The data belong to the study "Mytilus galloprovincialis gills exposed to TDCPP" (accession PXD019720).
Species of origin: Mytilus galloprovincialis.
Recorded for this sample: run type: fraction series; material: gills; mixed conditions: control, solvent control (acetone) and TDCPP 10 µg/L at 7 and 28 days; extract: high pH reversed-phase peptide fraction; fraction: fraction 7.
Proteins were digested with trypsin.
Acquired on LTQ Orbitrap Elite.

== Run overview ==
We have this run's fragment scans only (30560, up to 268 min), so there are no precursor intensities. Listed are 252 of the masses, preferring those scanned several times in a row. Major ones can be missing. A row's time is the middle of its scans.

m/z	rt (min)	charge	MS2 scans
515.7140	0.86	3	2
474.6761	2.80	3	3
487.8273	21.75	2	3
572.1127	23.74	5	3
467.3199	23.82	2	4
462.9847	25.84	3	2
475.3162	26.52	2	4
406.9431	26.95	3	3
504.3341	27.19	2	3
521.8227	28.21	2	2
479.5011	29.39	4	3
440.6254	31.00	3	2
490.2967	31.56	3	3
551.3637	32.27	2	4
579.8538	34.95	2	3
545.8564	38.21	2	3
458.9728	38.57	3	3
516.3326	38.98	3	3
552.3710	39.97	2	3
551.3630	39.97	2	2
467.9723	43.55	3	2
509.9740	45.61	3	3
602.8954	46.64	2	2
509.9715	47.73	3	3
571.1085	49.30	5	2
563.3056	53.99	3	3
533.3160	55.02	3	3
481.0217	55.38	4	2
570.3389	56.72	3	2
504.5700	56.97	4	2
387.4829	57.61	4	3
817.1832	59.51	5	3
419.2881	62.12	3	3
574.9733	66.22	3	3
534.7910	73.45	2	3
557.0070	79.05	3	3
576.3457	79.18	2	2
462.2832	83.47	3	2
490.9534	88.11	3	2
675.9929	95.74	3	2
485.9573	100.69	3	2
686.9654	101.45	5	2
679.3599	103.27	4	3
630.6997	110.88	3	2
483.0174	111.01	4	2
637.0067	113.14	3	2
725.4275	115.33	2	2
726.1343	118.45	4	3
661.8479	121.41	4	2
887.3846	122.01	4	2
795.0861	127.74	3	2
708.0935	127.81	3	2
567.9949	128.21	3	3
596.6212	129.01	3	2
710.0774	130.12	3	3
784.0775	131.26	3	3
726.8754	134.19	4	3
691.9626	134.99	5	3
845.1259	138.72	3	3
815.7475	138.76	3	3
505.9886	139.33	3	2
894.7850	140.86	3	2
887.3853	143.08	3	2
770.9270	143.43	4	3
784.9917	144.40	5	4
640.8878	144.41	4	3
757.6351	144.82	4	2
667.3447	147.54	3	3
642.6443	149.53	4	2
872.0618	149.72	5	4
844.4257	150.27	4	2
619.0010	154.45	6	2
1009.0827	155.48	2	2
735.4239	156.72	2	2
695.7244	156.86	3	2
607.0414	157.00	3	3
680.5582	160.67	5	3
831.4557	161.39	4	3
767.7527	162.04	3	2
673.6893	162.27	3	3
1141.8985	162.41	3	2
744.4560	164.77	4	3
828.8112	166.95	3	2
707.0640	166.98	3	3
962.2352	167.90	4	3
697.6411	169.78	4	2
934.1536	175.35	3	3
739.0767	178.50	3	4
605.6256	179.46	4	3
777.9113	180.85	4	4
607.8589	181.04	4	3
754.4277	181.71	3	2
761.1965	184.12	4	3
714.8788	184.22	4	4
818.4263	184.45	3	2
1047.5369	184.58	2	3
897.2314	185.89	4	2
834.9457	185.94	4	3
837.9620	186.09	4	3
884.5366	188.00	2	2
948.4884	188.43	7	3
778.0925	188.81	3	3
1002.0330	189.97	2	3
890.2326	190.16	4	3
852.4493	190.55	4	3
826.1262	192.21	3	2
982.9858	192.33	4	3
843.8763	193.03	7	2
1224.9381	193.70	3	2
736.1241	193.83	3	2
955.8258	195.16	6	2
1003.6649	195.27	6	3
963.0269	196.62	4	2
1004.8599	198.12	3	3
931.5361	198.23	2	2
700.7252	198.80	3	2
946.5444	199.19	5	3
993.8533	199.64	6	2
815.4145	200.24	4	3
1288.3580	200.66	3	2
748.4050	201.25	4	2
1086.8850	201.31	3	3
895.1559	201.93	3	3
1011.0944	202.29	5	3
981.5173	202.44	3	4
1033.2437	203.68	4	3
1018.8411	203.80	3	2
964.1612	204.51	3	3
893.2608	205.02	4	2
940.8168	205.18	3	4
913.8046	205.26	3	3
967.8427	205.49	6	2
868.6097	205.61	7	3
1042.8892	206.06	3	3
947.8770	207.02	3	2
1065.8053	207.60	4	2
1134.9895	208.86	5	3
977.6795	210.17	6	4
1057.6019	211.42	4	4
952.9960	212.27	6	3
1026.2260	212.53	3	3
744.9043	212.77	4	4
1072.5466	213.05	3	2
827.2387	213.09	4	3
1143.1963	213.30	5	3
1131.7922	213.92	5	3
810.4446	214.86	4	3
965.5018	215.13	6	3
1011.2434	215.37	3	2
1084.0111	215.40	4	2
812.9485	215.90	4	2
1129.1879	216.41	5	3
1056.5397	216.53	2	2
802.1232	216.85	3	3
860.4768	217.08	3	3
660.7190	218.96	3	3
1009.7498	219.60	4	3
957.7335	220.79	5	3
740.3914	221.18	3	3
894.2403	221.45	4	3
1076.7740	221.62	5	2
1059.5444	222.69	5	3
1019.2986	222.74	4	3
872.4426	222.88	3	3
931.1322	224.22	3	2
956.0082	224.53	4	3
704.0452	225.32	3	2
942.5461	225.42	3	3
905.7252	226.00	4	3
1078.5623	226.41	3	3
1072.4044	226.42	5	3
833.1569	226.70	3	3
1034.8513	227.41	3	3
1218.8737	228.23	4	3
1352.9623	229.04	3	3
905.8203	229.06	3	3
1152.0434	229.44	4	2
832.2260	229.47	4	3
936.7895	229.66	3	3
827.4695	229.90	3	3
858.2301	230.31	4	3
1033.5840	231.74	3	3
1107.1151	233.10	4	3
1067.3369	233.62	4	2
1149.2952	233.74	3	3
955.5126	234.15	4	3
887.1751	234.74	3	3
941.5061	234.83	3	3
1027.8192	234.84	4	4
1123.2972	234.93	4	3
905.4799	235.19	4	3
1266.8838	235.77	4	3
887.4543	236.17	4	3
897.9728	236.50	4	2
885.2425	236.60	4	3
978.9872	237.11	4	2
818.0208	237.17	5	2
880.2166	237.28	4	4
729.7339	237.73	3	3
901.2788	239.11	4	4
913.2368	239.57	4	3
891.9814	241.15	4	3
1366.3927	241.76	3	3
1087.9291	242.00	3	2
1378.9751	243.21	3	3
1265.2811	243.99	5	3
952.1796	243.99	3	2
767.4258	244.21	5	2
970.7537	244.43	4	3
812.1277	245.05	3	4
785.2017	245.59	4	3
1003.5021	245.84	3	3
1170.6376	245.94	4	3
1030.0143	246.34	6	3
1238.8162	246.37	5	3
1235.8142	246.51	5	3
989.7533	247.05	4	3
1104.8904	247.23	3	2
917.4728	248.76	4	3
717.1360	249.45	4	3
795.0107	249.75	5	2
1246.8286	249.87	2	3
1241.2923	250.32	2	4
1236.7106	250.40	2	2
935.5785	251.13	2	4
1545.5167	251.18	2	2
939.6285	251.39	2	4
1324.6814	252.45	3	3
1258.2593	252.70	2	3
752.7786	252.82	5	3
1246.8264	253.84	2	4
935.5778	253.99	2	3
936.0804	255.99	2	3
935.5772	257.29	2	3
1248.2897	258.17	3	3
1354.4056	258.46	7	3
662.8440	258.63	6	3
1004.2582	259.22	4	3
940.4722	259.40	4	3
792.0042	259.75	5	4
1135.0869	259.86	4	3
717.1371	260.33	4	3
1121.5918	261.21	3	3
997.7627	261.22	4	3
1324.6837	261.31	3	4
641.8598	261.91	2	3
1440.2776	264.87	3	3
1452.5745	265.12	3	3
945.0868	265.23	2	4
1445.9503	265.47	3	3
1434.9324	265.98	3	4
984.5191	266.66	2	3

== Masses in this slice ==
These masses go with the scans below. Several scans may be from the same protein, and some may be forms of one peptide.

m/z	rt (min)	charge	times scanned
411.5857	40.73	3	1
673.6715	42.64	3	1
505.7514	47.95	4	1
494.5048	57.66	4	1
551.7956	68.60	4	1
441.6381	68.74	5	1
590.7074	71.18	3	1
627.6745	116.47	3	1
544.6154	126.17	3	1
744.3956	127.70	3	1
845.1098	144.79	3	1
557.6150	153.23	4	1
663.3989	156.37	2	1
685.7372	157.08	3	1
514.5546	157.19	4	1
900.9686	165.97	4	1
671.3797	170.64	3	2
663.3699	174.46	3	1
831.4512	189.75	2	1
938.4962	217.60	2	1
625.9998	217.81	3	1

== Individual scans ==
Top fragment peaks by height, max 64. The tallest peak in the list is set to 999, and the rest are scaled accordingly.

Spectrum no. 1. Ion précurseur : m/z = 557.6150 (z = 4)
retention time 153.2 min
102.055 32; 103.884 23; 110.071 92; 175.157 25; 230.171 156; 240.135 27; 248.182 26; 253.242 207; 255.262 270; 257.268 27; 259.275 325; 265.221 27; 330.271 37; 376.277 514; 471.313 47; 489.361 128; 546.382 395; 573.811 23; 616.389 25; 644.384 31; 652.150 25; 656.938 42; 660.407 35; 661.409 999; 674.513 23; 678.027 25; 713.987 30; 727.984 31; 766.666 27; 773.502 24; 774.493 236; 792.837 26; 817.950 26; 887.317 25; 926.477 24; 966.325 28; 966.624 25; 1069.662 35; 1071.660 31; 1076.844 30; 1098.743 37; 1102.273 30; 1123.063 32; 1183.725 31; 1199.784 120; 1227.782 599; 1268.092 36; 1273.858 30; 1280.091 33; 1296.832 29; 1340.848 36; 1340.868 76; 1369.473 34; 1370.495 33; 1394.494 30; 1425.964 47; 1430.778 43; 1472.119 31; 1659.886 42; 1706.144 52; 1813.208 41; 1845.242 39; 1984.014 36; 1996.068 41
Peptide matches:
1. (tmt)-RK(tmt)EILEILIN(deam)GLK(tmt), 90%
Annotated peaks: 102.06 (immonium E), 230.17 (tag ion), 376.28 (y1), 489.36 (y2), 546.38 (y3), 644.38 (y4-17), 661.41 (y4), 774.49 (y5), 1098.74 (b5), 1199.78 (a6), 1227.78 (b6), 1340.87 (b7)

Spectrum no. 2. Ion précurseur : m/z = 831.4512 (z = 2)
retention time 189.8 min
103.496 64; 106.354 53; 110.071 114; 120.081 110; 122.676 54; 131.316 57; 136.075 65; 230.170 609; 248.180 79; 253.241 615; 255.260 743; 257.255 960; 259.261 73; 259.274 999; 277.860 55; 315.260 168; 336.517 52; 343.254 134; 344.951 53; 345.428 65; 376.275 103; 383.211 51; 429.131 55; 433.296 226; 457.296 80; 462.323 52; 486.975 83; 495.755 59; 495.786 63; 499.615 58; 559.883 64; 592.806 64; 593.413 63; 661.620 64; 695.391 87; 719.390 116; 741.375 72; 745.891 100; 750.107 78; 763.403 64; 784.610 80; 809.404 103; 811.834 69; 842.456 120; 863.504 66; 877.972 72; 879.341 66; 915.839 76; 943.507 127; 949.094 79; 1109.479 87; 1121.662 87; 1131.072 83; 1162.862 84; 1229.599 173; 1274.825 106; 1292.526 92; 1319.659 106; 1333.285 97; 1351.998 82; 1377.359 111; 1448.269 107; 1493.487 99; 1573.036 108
Peptide matches:
1. (tmt)-LNFDTFFDGK(tmt), 99%
Annotated peaks: 120.08 (immonium F), 230.17 (tag ion), 315.26 (a1), 343.25 (b1), 376.28 (y1), 433.30 (y2), 457.30 (b2), 695.39 (y4), 719.39 (b4), 842.46 (y5), 943.51 (y6), 1229.60 (b8)

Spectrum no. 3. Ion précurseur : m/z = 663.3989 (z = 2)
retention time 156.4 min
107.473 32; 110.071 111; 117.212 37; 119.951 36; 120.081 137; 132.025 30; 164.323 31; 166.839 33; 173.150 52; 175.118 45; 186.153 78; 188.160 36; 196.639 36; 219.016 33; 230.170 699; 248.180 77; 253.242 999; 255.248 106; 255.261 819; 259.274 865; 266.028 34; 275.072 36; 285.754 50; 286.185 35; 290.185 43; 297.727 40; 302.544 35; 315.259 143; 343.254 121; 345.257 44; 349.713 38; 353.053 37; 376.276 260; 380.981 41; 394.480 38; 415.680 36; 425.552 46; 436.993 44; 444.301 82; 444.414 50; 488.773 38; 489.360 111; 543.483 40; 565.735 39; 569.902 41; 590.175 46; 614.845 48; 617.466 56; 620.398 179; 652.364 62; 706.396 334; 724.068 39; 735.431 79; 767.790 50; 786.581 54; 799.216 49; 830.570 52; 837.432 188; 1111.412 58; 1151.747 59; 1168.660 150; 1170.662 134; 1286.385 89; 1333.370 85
Peptide matches:
1. (tmt)-LTFDMIK(tmt), 98%
Annotated peaks: 120.08 (immonium F), 230.17 (tag ion), 315.26 (a1), 343.25 (b1), 376.28 (y1), 444.30 (b2), 489.36 (y2), 620.40 (y3), 706.40 (b4), 735.43 (y4), 837.43 (b5)

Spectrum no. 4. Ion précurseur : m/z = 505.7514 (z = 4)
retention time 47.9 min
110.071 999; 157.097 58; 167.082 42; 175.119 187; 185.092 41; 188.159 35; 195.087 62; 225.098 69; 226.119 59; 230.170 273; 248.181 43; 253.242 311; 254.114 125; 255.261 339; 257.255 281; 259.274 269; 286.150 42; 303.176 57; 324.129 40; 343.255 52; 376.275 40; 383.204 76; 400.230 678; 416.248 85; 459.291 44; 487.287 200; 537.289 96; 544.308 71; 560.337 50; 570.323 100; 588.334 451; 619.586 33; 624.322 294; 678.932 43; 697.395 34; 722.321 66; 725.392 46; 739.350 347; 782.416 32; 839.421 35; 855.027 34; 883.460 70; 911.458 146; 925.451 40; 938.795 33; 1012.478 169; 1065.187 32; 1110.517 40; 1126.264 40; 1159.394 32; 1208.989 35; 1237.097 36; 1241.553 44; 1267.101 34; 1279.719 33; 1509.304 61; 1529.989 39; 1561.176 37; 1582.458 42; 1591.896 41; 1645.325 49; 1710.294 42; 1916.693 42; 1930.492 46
Peptide matches:
1. (tmt)-WATHGEPSSVN(deam)SHPQR, 99%
Annotated peaks: 110.07 (immonium H), 157.10 (internal PS-28), 167.08 (internal PS-18), 175.12 (y1), 185.09 (internal PS), 195.09 (internal HG), 225.10 (internal SH), 226.12 (internal PQ), 230.17 (tag ion), 286.15 (y2-17), 303.18 (y2), 324.13 (internal HGE), 383.20 (y3-17), 400.23 (y3), 416.25 (b1), 459.29 (a2), 487.29 (b2), 537.29 (y4), 560.34 (a3), 570.32 (b3-18), 588.33 (b3), 624.32 (y5), 697.40 (a4), 722.32 (y6-17), 725.39 (b4), 739.35 (y6), 782.42 (b5), 883.46 (a6), 911.46 (b6), 925.45 (y8), 1012.48 (y9)

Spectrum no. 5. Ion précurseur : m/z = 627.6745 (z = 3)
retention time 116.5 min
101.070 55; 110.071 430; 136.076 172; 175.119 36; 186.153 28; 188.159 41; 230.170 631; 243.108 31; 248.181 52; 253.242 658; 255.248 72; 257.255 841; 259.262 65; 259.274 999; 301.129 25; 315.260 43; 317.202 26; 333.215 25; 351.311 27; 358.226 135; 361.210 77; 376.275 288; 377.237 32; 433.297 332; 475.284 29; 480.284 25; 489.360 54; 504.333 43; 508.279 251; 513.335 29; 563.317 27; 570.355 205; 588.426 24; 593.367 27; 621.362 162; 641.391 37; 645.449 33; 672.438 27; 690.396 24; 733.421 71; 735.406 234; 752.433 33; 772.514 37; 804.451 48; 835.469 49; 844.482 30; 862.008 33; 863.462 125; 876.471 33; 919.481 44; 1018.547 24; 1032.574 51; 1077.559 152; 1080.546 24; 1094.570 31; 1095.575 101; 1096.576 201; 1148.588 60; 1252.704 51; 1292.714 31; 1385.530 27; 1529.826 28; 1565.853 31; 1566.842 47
Peptide matches:
1. (tmt)-MFINQVDAYHGK(tmt), 99%
Annotated peaks: 101.07 (immonium Q), 110.07 (immonium H), 136.08 (immonium Y), 230.17 (tag ion), 333.22 (a1), 361.21 (b1), 376.28 (y1), 433.30 (y2), 480.28 (a2), 508.28 (b2), 570.36 (y3), 593.37 (a3), 621.36 (b3), 733.42 (y4), 735.41 (b4), 804.45 (y5), 835.47 (a5), 863.46 (b5), 919.48 (y6), 1018.55 (y7), 1077.56 (b7), 1148.59 (b8)

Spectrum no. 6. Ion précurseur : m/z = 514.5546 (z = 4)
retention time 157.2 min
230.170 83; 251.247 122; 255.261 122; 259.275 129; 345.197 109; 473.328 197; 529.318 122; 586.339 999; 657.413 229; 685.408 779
Peptide matches:
1. (tmt)-DLAGVIQNIADSRPK(tmt), 90%
Annotated peaks: 230.17 (tag ion), 345.20 (b1), 473.33 (y2), 529.32 (b3), 586.34 (b4), 657.41 (a5), 685.41 (b5)

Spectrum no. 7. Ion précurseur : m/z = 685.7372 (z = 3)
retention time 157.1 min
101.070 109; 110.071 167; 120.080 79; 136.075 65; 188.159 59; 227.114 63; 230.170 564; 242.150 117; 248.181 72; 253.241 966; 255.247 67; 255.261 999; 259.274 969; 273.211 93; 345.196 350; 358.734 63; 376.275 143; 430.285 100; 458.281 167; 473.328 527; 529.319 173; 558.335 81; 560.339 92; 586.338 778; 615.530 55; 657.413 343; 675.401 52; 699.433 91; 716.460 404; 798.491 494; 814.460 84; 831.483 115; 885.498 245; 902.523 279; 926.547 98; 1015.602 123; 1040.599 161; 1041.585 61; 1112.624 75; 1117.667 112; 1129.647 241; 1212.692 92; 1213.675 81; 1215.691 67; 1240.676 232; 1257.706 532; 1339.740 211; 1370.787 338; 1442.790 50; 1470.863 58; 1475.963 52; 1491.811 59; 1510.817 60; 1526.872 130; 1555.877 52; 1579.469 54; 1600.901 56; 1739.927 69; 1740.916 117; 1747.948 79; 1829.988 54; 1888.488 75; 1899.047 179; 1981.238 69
Same neutral mass as scan 6, in a different charge state and at about the same time. The peaks in common include that scan's b1, b3, b4 and y2.
Peptide matches:
1. (tmt)-DLAGVIQNIADSRPK(tmt), 99%
Annotated peaks: 101.07 (immonium Q), 230.17 (tag ion), 242.15 (internal IQ), 345.20 (b1), 358.73 (y4(2+)), 376.28 (y1), 430.29 (a2), 458.28 (b2), 473.33 (y2), 529.32 (b3), 586.34 (b4), 699.43 (y4-17), 716.46 (y4), 798.49 (b6), 814.46 (y5-17), 831.48 (y5), 885.50 (y6-17), 902.52 (y6), 926.55 (b7), 1015.60 (y7), 1040.60 (b8), 1112.62 (y8-17), 1129.65 (y8), 1240.68 (y9-17), 1257.71 (y9), 1339.74 (b11), 1370.79 (y10), 1526.87 (y12)

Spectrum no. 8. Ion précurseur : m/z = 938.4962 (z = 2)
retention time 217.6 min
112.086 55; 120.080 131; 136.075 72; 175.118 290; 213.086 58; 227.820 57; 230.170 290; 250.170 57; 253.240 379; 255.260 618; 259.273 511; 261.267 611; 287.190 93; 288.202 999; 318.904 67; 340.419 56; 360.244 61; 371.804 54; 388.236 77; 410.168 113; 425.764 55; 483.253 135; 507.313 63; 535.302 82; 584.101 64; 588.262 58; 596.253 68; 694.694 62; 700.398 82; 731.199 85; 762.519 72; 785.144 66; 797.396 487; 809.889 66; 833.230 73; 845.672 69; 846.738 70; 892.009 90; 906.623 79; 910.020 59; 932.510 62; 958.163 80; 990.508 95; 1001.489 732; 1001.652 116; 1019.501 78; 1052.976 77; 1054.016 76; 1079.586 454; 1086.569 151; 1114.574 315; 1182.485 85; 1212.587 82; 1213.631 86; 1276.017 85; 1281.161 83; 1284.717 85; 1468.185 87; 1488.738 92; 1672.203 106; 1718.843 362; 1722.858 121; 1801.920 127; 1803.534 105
Peptide matches:
1. (tmt)-GTFFDFGIVYPDLR, 99%
Annotated peaks: 112.09 (immonium R-17), 120.08 (immonium F), 136.08 (immonium Y), 175.12 (y1), 213.09 (internal PD), 230.17 (tag ion), 287.19 (b1), 288.20 (y2), 360.24 (a2), 388.24 (b2), 410.17 (internal FFD), 483.25 (y4-17), 507.31 (a3), 535.30 (b3), 797.40 (b5), 932.51 (y8), 1001.49 (b7), 1079.59 (y9), 1086.57 (a8), 1114.57 (b8), 1213.63 (b9), 1488.74 (y12)

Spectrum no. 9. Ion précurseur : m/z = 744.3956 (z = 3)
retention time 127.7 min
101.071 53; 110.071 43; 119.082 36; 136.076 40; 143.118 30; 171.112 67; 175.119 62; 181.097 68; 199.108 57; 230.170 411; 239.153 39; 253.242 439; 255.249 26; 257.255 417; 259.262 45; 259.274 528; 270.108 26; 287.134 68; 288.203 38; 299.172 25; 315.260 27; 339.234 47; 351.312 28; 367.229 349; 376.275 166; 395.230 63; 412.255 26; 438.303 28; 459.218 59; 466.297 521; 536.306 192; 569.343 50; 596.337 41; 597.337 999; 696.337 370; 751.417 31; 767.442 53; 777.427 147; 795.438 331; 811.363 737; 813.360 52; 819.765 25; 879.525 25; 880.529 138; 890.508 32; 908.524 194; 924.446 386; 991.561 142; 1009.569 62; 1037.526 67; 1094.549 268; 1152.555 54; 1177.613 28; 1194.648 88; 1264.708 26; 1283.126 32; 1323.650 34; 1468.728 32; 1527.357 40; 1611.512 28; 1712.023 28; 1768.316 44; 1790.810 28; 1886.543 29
Peptide matches:
1. (tmt)-HVMPTLTQGLIDC(cam)C(cam)K(tmt), 99%
Annotated peaks: 101.07 (immonium Q), 110.07 (immonium H), 143.12 (internal GL-28), 171.11 (internal GL), 181.10 (internal PT-18), 199.11 (internal PT), 230.17 (tag ion), 287.13 (internal TQG), 299.17 (b3(2+)), 339.23 (a1), 367.23 (b1), 376.28 (y1), 412.26 (internal QGLI), 438.30 (a2), 466.30 (b2), 536.31 (y2), 569.34 (a3), 597.34 (b3), 696.34 (y3), 767.44 (a5), 777.43 (b5-18), 795.44 (b5), 811.36 (y4), 880.53 (a6), 890.51 (b6-18), 908.52 (b6), 924.45 (y5), 991.56 (b7-18), 1009.57 (b7), 1037.53 (y6), 1094.55 (y7), 1177.61 (b9-17), 1194.65 (b9), 1323.65 (y9)

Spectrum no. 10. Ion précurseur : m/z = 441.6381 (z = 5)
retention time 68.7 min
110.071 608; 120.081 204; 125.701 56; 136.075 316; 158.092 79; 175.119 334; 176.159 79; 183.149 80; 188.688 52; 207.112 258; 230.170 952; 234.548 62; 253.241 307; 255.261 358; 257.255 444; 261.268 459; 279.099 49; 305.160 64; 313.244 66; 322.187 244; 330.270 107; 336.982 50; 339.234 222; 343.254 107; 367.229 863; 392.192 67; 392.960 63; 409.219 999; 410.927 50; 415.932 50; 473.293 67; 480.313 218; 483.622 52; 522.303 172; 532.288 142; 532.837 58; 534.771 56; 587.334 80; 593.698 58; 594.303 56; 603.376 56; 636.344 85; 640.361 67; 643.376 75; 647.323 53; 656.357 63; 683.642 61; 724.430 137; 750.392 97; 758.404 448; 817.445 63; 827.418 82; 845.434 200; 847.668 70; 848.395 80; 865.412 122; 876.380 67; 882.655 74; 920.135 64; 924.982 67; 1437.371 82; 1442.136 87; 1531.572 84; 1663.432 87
Peptide matches:
1. (tmt)-HIYDSHK(tmt)DNNISFR, 99%
Annotated peaks: 110.07 (immonium H), 120.08 (immonium F), 136.08 (immonium Y), 158.09 (y1-17), 175.12 (y1), 230.17 (tag ion), 279.10 (internal YD), 305.16 (y2-17), 322.19 (y2), 339.23 (a1), 367.23 (b1), 392.19 (y3-17), 409.22 (y3), 473.29 (internal K(tmt)D), 480.31 (b2), 522.30 (y4), 587.33 (internal K(tmt)DN), 636.34 (y5), 643.38 (b3), 750.39 (y6), 758.40 (b4), 817.45 (a5), 827.42 (b5-18), 845.43 (b5), 848.40 (y7-17), 865.41 (y7)

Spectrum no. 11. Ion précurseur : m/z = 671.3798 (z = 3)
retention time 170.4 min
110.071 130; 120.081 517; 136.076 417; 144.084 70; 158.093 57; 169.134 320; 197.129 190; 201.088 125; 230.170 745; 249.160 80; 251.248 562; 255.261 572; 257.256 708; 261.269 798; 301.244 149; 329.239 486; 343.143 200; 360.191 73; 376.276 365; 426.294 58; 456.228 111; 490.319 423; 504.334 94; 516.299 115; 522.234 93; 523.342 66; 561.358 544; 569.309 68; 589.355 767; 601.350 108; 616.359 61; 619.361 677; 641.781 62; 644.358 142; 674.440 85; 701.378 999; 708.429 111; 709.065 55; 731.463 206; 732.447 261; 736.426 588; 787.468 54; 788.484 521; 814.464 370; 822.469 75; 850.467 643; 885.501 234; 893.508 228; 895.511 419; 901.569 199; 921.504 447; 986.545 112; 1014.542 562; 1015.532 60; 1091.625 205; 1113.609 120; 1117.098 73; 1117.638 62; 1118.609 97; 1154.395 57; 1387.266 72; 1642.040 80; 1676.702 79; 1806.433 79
Peptide matches:
1. (tmt)-VPYFNAPVYLENK(tmt), 99%
Annotated peaks: 120.08 (immonium F), 136.08 (immonium Y), 169.13 (internal PV-28), 197.13 (internal PV), 230.17 (tag ion), 301.24 (a1), 329.24 (b1), 360.19 (internal PVY), 376.28 (y1), 426.29 (b2), 490.32 (y2), 522.23 (internal PYFN), 561.36 (a3), 589.36 (b3), 601.35 (y3-18), 619.36 (y3), 708.43 (a4), 732.45 (y4), 736.43 (b4), 822.47 (a5), 850.47 (b5), 893.51 (a6), 895.51 (y5), 921.50 (b6), 1091.63 (y7)

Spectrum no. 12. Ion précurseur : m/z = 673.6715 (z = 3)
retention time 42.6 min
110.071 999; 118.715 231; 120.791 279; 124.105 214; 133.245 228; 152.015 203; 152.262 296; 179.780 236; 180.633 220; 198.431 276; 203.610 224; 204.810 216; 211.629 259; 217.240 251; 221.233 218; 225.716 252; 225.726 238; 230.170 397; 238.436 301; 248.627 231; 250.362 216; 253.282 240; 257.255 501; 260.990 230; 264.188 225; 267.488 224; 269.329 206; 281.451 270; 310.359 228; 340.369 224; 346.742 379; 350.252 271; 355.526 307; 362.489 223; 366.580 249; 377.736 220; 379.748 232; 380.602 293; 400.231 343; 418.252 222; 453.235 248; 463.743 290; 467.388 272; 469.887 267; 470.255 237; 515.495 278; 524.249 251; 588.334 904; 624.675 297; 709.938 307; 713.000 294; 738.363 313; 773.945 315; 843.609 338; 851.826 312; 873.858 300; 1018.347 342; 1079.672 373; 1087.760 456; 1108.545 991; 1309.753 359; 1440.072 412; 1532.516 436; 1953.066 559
Compared with scan 4, this peptide measures about 0.98 Da lighter. Shared peaks include that scan's b3 and y3. Shifted by that mass: that scan's y6 to 738.36.
Peptide matches:
1. (tmt)-WATHGEPSSVNSHPQR, 90%
Annotated peaks: 110.07 (immonium H), 230.17 (tag ion), 400.23 (y3), 588.33 (b3), 738.36 (y6), 1108.55 (y10)

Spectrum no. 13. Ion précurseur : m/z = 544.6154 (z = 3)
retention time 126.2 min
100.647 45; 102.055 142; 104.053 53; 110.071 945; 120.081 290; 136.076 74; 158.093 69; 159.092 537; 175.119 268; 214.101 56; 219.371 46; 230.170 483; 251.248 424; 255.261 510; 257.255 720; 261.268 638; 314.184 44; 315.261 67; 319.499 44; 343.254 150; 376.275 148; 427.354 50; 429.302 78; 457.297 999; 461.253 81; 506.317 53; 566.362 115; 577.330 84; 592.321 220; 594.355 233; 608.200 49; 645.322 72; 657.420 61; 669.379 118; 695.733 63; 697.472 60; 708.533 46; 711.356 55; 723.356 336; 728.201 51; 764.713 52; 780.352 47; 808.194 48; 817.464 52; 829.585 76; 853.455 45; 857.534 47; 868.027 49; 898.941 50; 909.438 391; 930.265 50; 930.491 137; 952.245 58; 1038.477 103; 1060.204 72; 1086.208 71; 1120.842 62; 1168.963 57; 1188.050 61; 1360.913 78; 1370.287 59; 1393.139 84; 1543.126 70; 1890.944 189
Peptide matches:
1. (tmt)-LNHEWMNFGVR, 99%
Annotated peaks: 102.06 (immonium E), 104.05 (immonium M), 110.07 (immonium H), 120.08 (immonium F), 158.09 (y1-17), 159.09 (immonium W), 175.12 (y1), 230.17 (tag ion), 314.18 (y3-17), 315.26 (a1), 343.25 (b1), 429.30 (a2), 457.30 (b2), 461.25 (y4-17), 566.36 (a3), 577.33 (b3-17), 592.32 (y5), 594.36 (b3), 723.36 (y6), 909.44 (y7), 1038.48 (y8)

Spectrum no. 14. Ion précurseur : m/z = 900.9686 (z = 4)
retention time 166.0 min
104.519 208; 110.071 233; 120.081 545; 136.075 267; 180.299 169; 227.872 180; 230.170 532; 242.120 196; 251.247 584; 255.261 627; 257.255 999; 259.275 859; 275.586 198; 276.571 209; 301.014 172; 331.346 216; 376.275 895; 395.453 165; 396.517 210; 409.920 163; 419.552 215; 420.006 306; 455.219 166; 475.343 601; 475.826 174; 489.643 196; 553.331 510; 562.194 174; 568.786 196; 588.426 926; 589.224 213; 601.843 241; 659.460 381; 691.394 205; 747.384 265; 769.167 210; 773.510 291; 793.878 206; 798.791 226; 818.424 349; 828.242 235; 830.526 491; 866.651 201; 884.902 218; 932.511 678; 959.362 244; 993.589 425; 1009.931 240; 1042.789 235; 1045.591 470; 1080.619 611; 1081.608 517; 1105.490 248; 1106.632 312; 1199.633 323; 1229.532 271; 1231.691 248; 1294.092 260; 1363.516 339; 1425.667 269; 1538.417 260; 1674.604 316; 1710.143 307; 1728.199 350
Peptide matches:
1. (tmt)-VSHHELLGQIMTDAGNEFGPGTSYGNALVK(tmt), 90%
Annotated peaks: 110.07 (immonium H), 120.08 (immonium F), 136.08 (immonium Y), 230.17 (tag ion), 376.28 (y1), 475.34 (y2), 553.33 (b3), 588.43 (y3), 659.46 (y4), 773.51 (y5), 830.53 (y6), 932.51 (b6), 993.59 (y7), 1045.59 (b7), 1080.62 (y8)

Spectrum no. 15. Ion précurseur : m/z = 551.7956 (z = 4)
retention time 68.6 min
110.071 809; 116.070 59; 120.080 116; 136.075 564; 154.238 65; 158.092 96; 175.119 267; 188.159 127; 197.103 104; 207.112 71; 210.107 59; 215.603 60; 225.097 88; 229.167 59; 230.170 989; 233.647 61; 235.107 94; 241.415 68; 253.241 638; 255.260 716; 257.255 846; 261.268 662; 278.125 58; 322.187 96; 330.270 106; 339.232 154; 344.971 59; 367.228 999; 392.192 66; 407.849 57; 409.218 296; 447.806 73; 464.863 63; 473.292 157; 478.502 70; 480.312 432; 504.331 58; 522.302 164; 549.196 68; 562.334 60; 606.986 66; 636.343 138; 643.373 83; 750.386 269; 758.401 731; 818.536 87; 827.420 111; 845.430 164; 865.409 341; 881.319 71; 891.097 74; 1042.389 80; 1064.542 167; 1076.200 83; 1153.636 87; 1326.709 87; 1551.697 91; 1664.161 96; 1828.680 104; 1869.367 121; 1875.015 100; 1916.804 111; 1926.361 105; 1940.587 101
The same neutral mass as scan 10, in a different charge state and at about the same time. Shared peaks include scan 10's b5, y1, y2, y3, y4, y5, y6 and y7.
Peptide matches:
1. (tmt)-HIYDSHK(tmt)DNNISFR, 99%
Annotated peaks: 110.07 (immonium H), 120.08 (immonium F), 136.08 (immonium Y), 158.09 (y1-17), 175.12 (y1), 197.10 (internal SH-28), 207.11 (internal SF-28), 225.10 (internal SH), 230.17 (tag ion), 235.11 (internal SF), 322.19 (y2), 339.23 (a1), 367.23 (b1), 392.19 (y3-17), 409.22 (y3), 473.29 (internal K(tmt)D), 480.31 (b2), 522.30 (y4), 636.34 (y5), 643.37 (b3), 750.39 (y6), 758.40 (b4), 827.42 (b5-18), 845.43 (b5), 865.41 (y7)

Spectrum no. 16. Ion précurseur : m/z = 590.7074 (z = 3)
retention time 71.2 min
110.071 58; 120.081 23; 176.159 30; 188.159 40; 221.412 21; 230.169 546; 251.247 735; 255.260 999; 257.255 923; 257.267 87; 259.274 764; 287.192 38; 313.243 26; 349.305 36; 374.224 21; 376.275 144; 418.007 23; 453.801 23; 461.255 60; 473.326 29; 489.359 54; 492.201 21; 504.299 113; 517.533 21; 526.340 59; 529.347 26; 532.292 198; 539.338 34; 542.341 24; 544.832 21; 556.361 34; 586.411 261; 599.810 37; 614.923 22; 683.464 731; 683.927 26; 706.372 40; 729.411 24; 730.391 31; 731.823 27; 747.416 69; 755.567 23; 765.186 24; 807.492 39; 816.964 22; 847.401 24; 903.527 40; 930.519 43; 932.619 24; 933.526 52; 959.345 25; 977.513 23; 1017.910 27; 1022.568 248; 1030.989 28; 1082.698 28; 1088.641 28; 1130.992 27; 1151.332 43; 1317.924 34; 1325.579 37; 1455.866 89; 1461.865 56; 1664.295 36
Peptide matches:
1. (tmt)-GSSAPTK(tmt)PPIK(tmt), 99%
Annotated peaks: 230.17 (tag ion), 287.19 (b1), 374.22 (b2), 376.28 (y1), 461.26 (b3), 489.36 (y2), 504.30 (a4), 532.29 (b4), 556.36 (internal PTK(tmt)), 586.41 (y3), 683.46 (y4), 730.39 (b6)

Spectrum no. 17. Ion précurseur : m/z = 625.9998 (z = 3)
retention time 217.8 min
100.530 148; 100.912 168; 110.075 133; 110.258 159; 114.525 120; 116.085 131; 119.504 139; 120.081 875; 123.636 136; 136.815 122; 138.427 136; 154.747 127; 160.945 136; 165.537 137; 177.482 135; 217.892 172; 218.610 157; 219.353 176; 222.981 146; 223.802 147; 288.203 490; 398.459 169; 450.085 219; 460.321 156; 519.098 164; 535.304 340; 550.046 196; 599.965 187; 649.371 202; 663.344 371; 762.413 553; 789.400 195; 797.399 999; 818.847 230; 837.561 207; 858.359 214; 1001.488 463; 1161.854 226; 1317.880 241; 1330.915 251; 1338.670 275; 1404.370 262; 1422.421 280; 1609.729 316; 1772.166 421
Same neutral mass as scan 8, in a different charge state and at about the same time. Recurring here: that scan's b3, b5, b7 and y2.
Peptide matches:
1. (tmt)-GTFFDFGIVYPDLR, 90%
Annotated peaks: 120.08 (immonium F), 288.20 (y2), 535.30 (b3), 663.34 (y5), 762.41 (y6), 797.40 (b5), 1001.49 (b7)

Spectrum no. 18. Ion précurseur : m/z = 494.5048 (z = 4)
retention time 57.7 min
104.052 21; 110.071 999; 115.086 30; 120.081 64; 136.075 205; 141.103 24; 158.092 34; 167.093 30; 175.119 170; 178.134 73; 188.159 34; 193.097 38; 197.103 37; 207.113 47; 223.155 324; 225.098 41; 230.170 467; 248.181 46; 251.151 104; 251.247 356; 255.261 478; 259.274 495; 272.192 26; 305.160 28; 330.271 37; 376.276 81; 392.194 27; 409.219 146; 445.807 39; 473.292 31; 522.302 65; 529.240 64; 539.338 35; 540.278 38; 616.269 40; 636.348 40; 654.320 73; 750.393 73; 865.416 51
Compared with scan 15, this peptide measures about 229.16 Da lighter. Recurring here: scan 15's y1, y3, y4, y5, y6 and y7. Moved by the same mass: that scan's b2 to 251.15, b4 to 529.24, b5 to 616.27.
Peptide matches:
1. HIYDSHK(tmt)DNNISFR, 99%
Annotated peaks: 110.07 (immonium H), 120.08 (immonium F), 136.08 (immonium Y), 158.09 (y1-17), 175.12 (y1), 197.10 (internal SH-28), 223.16 (a2), 225.10 (internal SH), 230.17 (tag ion), 251.15 (b2), 305.16 (y2-17), 392.19 (y3-17), 409.22 (y3), 473.29 (internal K(tmt)D), 522.30 (y4), 529.24 (b4), 616.27 (b5), 636.35 (y5), 750.39 (y6), 865.42 (y7)

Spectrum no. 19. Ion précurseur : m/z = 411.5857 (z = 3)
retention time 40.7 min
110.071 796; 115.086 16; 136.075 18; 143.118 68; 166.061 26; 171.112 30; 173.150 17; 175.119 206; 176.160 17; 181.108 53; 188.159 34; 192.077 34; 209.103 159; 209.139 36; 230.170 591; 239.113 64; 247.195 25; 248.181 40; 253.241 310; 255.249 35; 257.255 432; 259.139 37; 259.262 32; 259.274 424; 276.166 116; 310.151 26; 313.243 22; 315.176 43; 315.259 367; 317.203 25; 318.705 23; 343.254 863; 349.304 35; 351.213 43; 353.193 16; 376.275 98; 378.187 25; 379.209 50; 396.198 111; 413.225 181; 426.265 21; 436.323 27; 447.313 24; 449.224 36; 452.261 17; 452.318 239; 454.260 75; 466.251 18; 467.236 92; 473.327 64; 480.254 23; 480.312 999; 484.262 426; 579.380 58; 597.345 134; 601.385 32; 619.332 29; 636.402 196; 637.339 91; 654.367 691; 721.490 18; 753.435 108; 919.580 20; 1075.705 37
Peptide matches:
1. (tmt)-IHVGIAHTR, 99%
Annotated peaks: 110.07 (immonium H), 143.12 (internal GI-28), 171.11 (internal GI), 175.12 (y1), 181.11 (internal AH-28), 209.10 (internal AH), 230.17 (tag ion), 239.11 (internal HT), 259.14 (y2-17), 276.17 (y2), 310.15 (internal AHT), 315.26 (a1), 318.71 (b4(2+)), 343.25 (b1), 379.21 (internal GIAH), 396.20 (y3-17), 413.23 (y3), 452.32 (a2), 466.25 (y4-18), 467.24 (y4-17), 480.31 (b2), 484.26 (y4), 579.38 (b3), 597.35 (y5), 636.40 (b4), 637.34 (y6-17), 654.37 (y6), 753.44 (y7)

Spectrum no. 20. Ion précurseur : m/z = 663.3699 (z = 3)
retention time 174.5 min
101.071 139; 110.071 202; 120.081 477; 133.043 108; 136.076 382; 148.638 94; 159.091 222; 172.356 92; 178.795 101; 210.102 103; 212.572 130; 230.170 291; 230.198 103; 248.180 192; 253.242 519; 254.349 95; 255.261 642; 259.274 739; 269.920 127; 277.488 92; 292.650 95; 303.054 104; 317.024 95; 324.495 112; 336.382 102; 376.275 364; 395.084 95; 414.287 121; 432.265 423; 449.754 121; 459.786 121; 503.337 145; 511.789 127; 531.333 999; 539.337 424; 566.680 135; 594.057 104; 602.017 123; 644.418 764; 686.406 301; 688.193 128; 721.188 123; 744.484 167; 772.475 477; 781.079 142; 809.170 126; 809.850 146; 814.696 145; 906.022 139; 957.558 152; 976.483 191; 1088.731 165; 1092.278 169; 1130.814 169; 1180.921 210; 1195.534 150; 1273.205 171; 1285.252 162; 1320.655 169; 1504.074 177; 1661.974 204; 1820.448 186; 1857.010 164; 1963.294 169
Peptide matches:
1. (tmt)-TTVIQQLC(cam)EFYK(tmt), 99%
Annotated peaks: 101.07 (immonium Q), 120.08 (immonium F), 133.04 (immonium C(cam)), 136.08 (immonium Y), 230.17 (tag ion), 376.28 (y1), 432.27 (b2), 503.34 (a3), 531.33 (b3), 539.34 (y2), 644.42 (b4), 686.41 (y3), 744.48 (a5), 772.48 (b5)

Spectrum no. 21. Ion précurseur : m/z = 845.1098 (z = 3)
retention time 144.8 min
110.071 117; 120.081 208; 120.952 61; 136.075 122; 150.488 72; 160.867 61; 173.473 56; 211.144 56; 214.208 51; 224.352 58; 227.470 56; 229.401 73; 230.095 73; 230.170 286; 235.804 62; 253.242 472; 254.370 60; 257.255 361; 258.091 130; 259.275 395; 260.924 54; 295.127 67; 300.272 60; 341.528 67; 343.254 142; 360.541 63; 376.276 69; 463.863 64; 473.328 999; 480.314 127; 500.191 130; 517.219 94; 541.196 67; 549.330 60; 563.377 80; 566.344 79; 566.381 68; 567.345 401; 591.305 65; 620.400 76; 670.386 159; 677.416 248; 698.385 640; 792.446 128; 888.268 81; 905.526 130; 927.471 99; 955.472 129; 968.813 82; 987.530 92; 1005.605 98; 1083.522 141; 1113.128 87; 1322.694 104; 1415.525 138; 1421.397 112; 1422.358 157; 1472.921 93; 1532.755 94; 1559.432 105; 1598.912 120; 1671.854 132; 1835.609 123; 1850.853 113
Peptide matches:
1. (tmt)-LHSMPC(cam)QNQGFVLDGFPK(tmt), 99%
Annotated peaks: 110.07 (immonium H), 120.08 (immonium F), 230.17 (tag ion), 343.25 (b1), 376.28 (y1), 473.33 (y2), 480.31 (b2), 500.19 (internal PC(cam)QN), 549.33 (b3-18), 567.35 (b3), 620.40 (y3), 670.39 (a4), 677.42 (y4), 698.39 (b4), 792.45 (y5), 905.53 (y6), 927.47 (a6), 955.47 (b6), 1083.52 (b7)

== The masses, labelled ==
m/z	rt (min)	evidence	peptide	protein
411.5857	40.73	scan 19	(tmt)-IHVGIAHTR	glutamine--fructose-6-phosphate transaminase (isomerizing) (A0A8B6ETS8)
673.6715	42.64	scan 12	(tmt)-WATHGEPSSVNSHPQR	glutamine--fructose-6-phosphate transaminase (isomerizing) (A0A8B6ETS8)
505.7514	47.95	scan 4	(tmt)-WATHGEPSSVN(deam)SHPQR	glutamine--fructose-6-phosphate transaminase (isomerizing) (A0A8B6ETS8)
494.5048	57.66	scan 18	HIYDSHK(tmt)DNNISFR	glutamine--fructose-6-phosphate transaminase (isomerizing) (A0A8B6ETS8)
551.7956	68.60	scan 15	(tmt)-HIYDSHK(tmt)DNNISFR	glutamine--fructose-6-phosphate transaminase (isomerizing) (A0A8B6ETS8)
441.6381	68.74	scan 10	(tmt)-HIYDSHK(tmt)DNNISFR	glutamine--fructose-6-phosphate transaminase (isomerizing) (A0A8B6ETS8)
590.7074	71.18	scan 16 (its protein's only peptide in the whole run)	(tmt)-GSSAPTK(tmt)PPIK(tmt)	Serine-threonine/tyrosine-protein kinase catalytic domain-containing protein (A0A8B6ERX5) (rests on one peptide)
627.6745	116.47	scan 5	(tmt)-MFINQVDAYHGK(tmt)	Adenylate kinase (A0A8B6CT20)
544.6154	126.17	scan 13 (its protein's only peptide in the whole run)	(tmt)-LNHEWMNFGVR	Selenoprotein N (A0A8B6FND8) (rests on one peptide)
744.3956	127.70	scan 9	(tmt)-HVMPTLTQGLIDC(cam)C(cam)K(tmt)	Adenylate kinase (A0A8B6CT20)
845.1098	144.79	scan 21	(tmt)-LHSMPC(cam)QNQGFVLDGFPK(tmt)	Adenylate kinase (A0A8B6CT20)
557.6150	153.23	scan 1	(tmt)-RK(tmt)EILEILIN(deam)GLK(tmt)	glutamine--fructose-6-phosphate transaminase (isomerizing) (A0A8B6ETS8)
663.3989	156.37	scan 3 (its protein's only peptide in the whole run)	(tmt)-LTFDMIK(tmt)	Amidase (A0A8B6FM78) (rests on one peptide)
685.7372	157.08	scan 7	(tmt)-DLAGVIQNIADSRPK(tmt)	Adenylate kinase (A0A8B6CT20)
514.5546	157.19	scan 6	(tmt)-DLAGVIQNIADSRPK(tmt)	Adenylate kinase (A0A8B6CT20)
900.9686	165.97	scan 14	(tmt)-VSHHELLGQIMTDAGNEFGPGTSYGNALVK(tmt)	Endophilin-B (A0A8B6EMN7)
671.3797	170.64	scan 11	(tmt)-VPYFNAPVYLENK(tmt)	H/ACA ribonucleoprotein complex subunit (A0A8B6EHI7)
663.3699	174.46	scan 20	(tmt)-TTVIQQLC(cam)EFYK(tmt)	Adenylate kinase (A0A8B6CT20)
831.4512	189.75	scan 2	(tmt)-LNFDTFFDGK(tmt)	Uncharacterized protein (A0A8B6HEA1)
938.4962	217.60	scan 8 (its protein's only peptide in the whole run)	(tmt)-GTFFDFGIVYPDLR	18 kDa Sin3-associated polypeptide (A0A8B6EMH5) (rests on one peptide)
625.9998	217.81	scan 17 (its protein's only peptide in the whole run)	(tmt)-GTFFDFGIVYPDLR	18 kDa Sin3-associated polypeptide (A0A8B6EMH5) (rests on one peptide)

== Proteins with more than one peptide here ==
- Scans 1, 4, 10, 12, 15, 18 and 19: 4 peptides of glutamine--fructose-6-phosphate transaminase (isomerizing) (MGAL_10B057027, A0A8B6ETS8). These scans cover residues 24-36, 92-116 and 163-176 of its 207 residues.
- Scans 5, 6, 7, 9, 20 and 21: 5 peptides of Adenylate kinase (MGAL_10B025828, A0A8B6CT20). These scans cover residues 15-26, 247-261, 371-382, 454-471 and 676-690 of its 712 residues.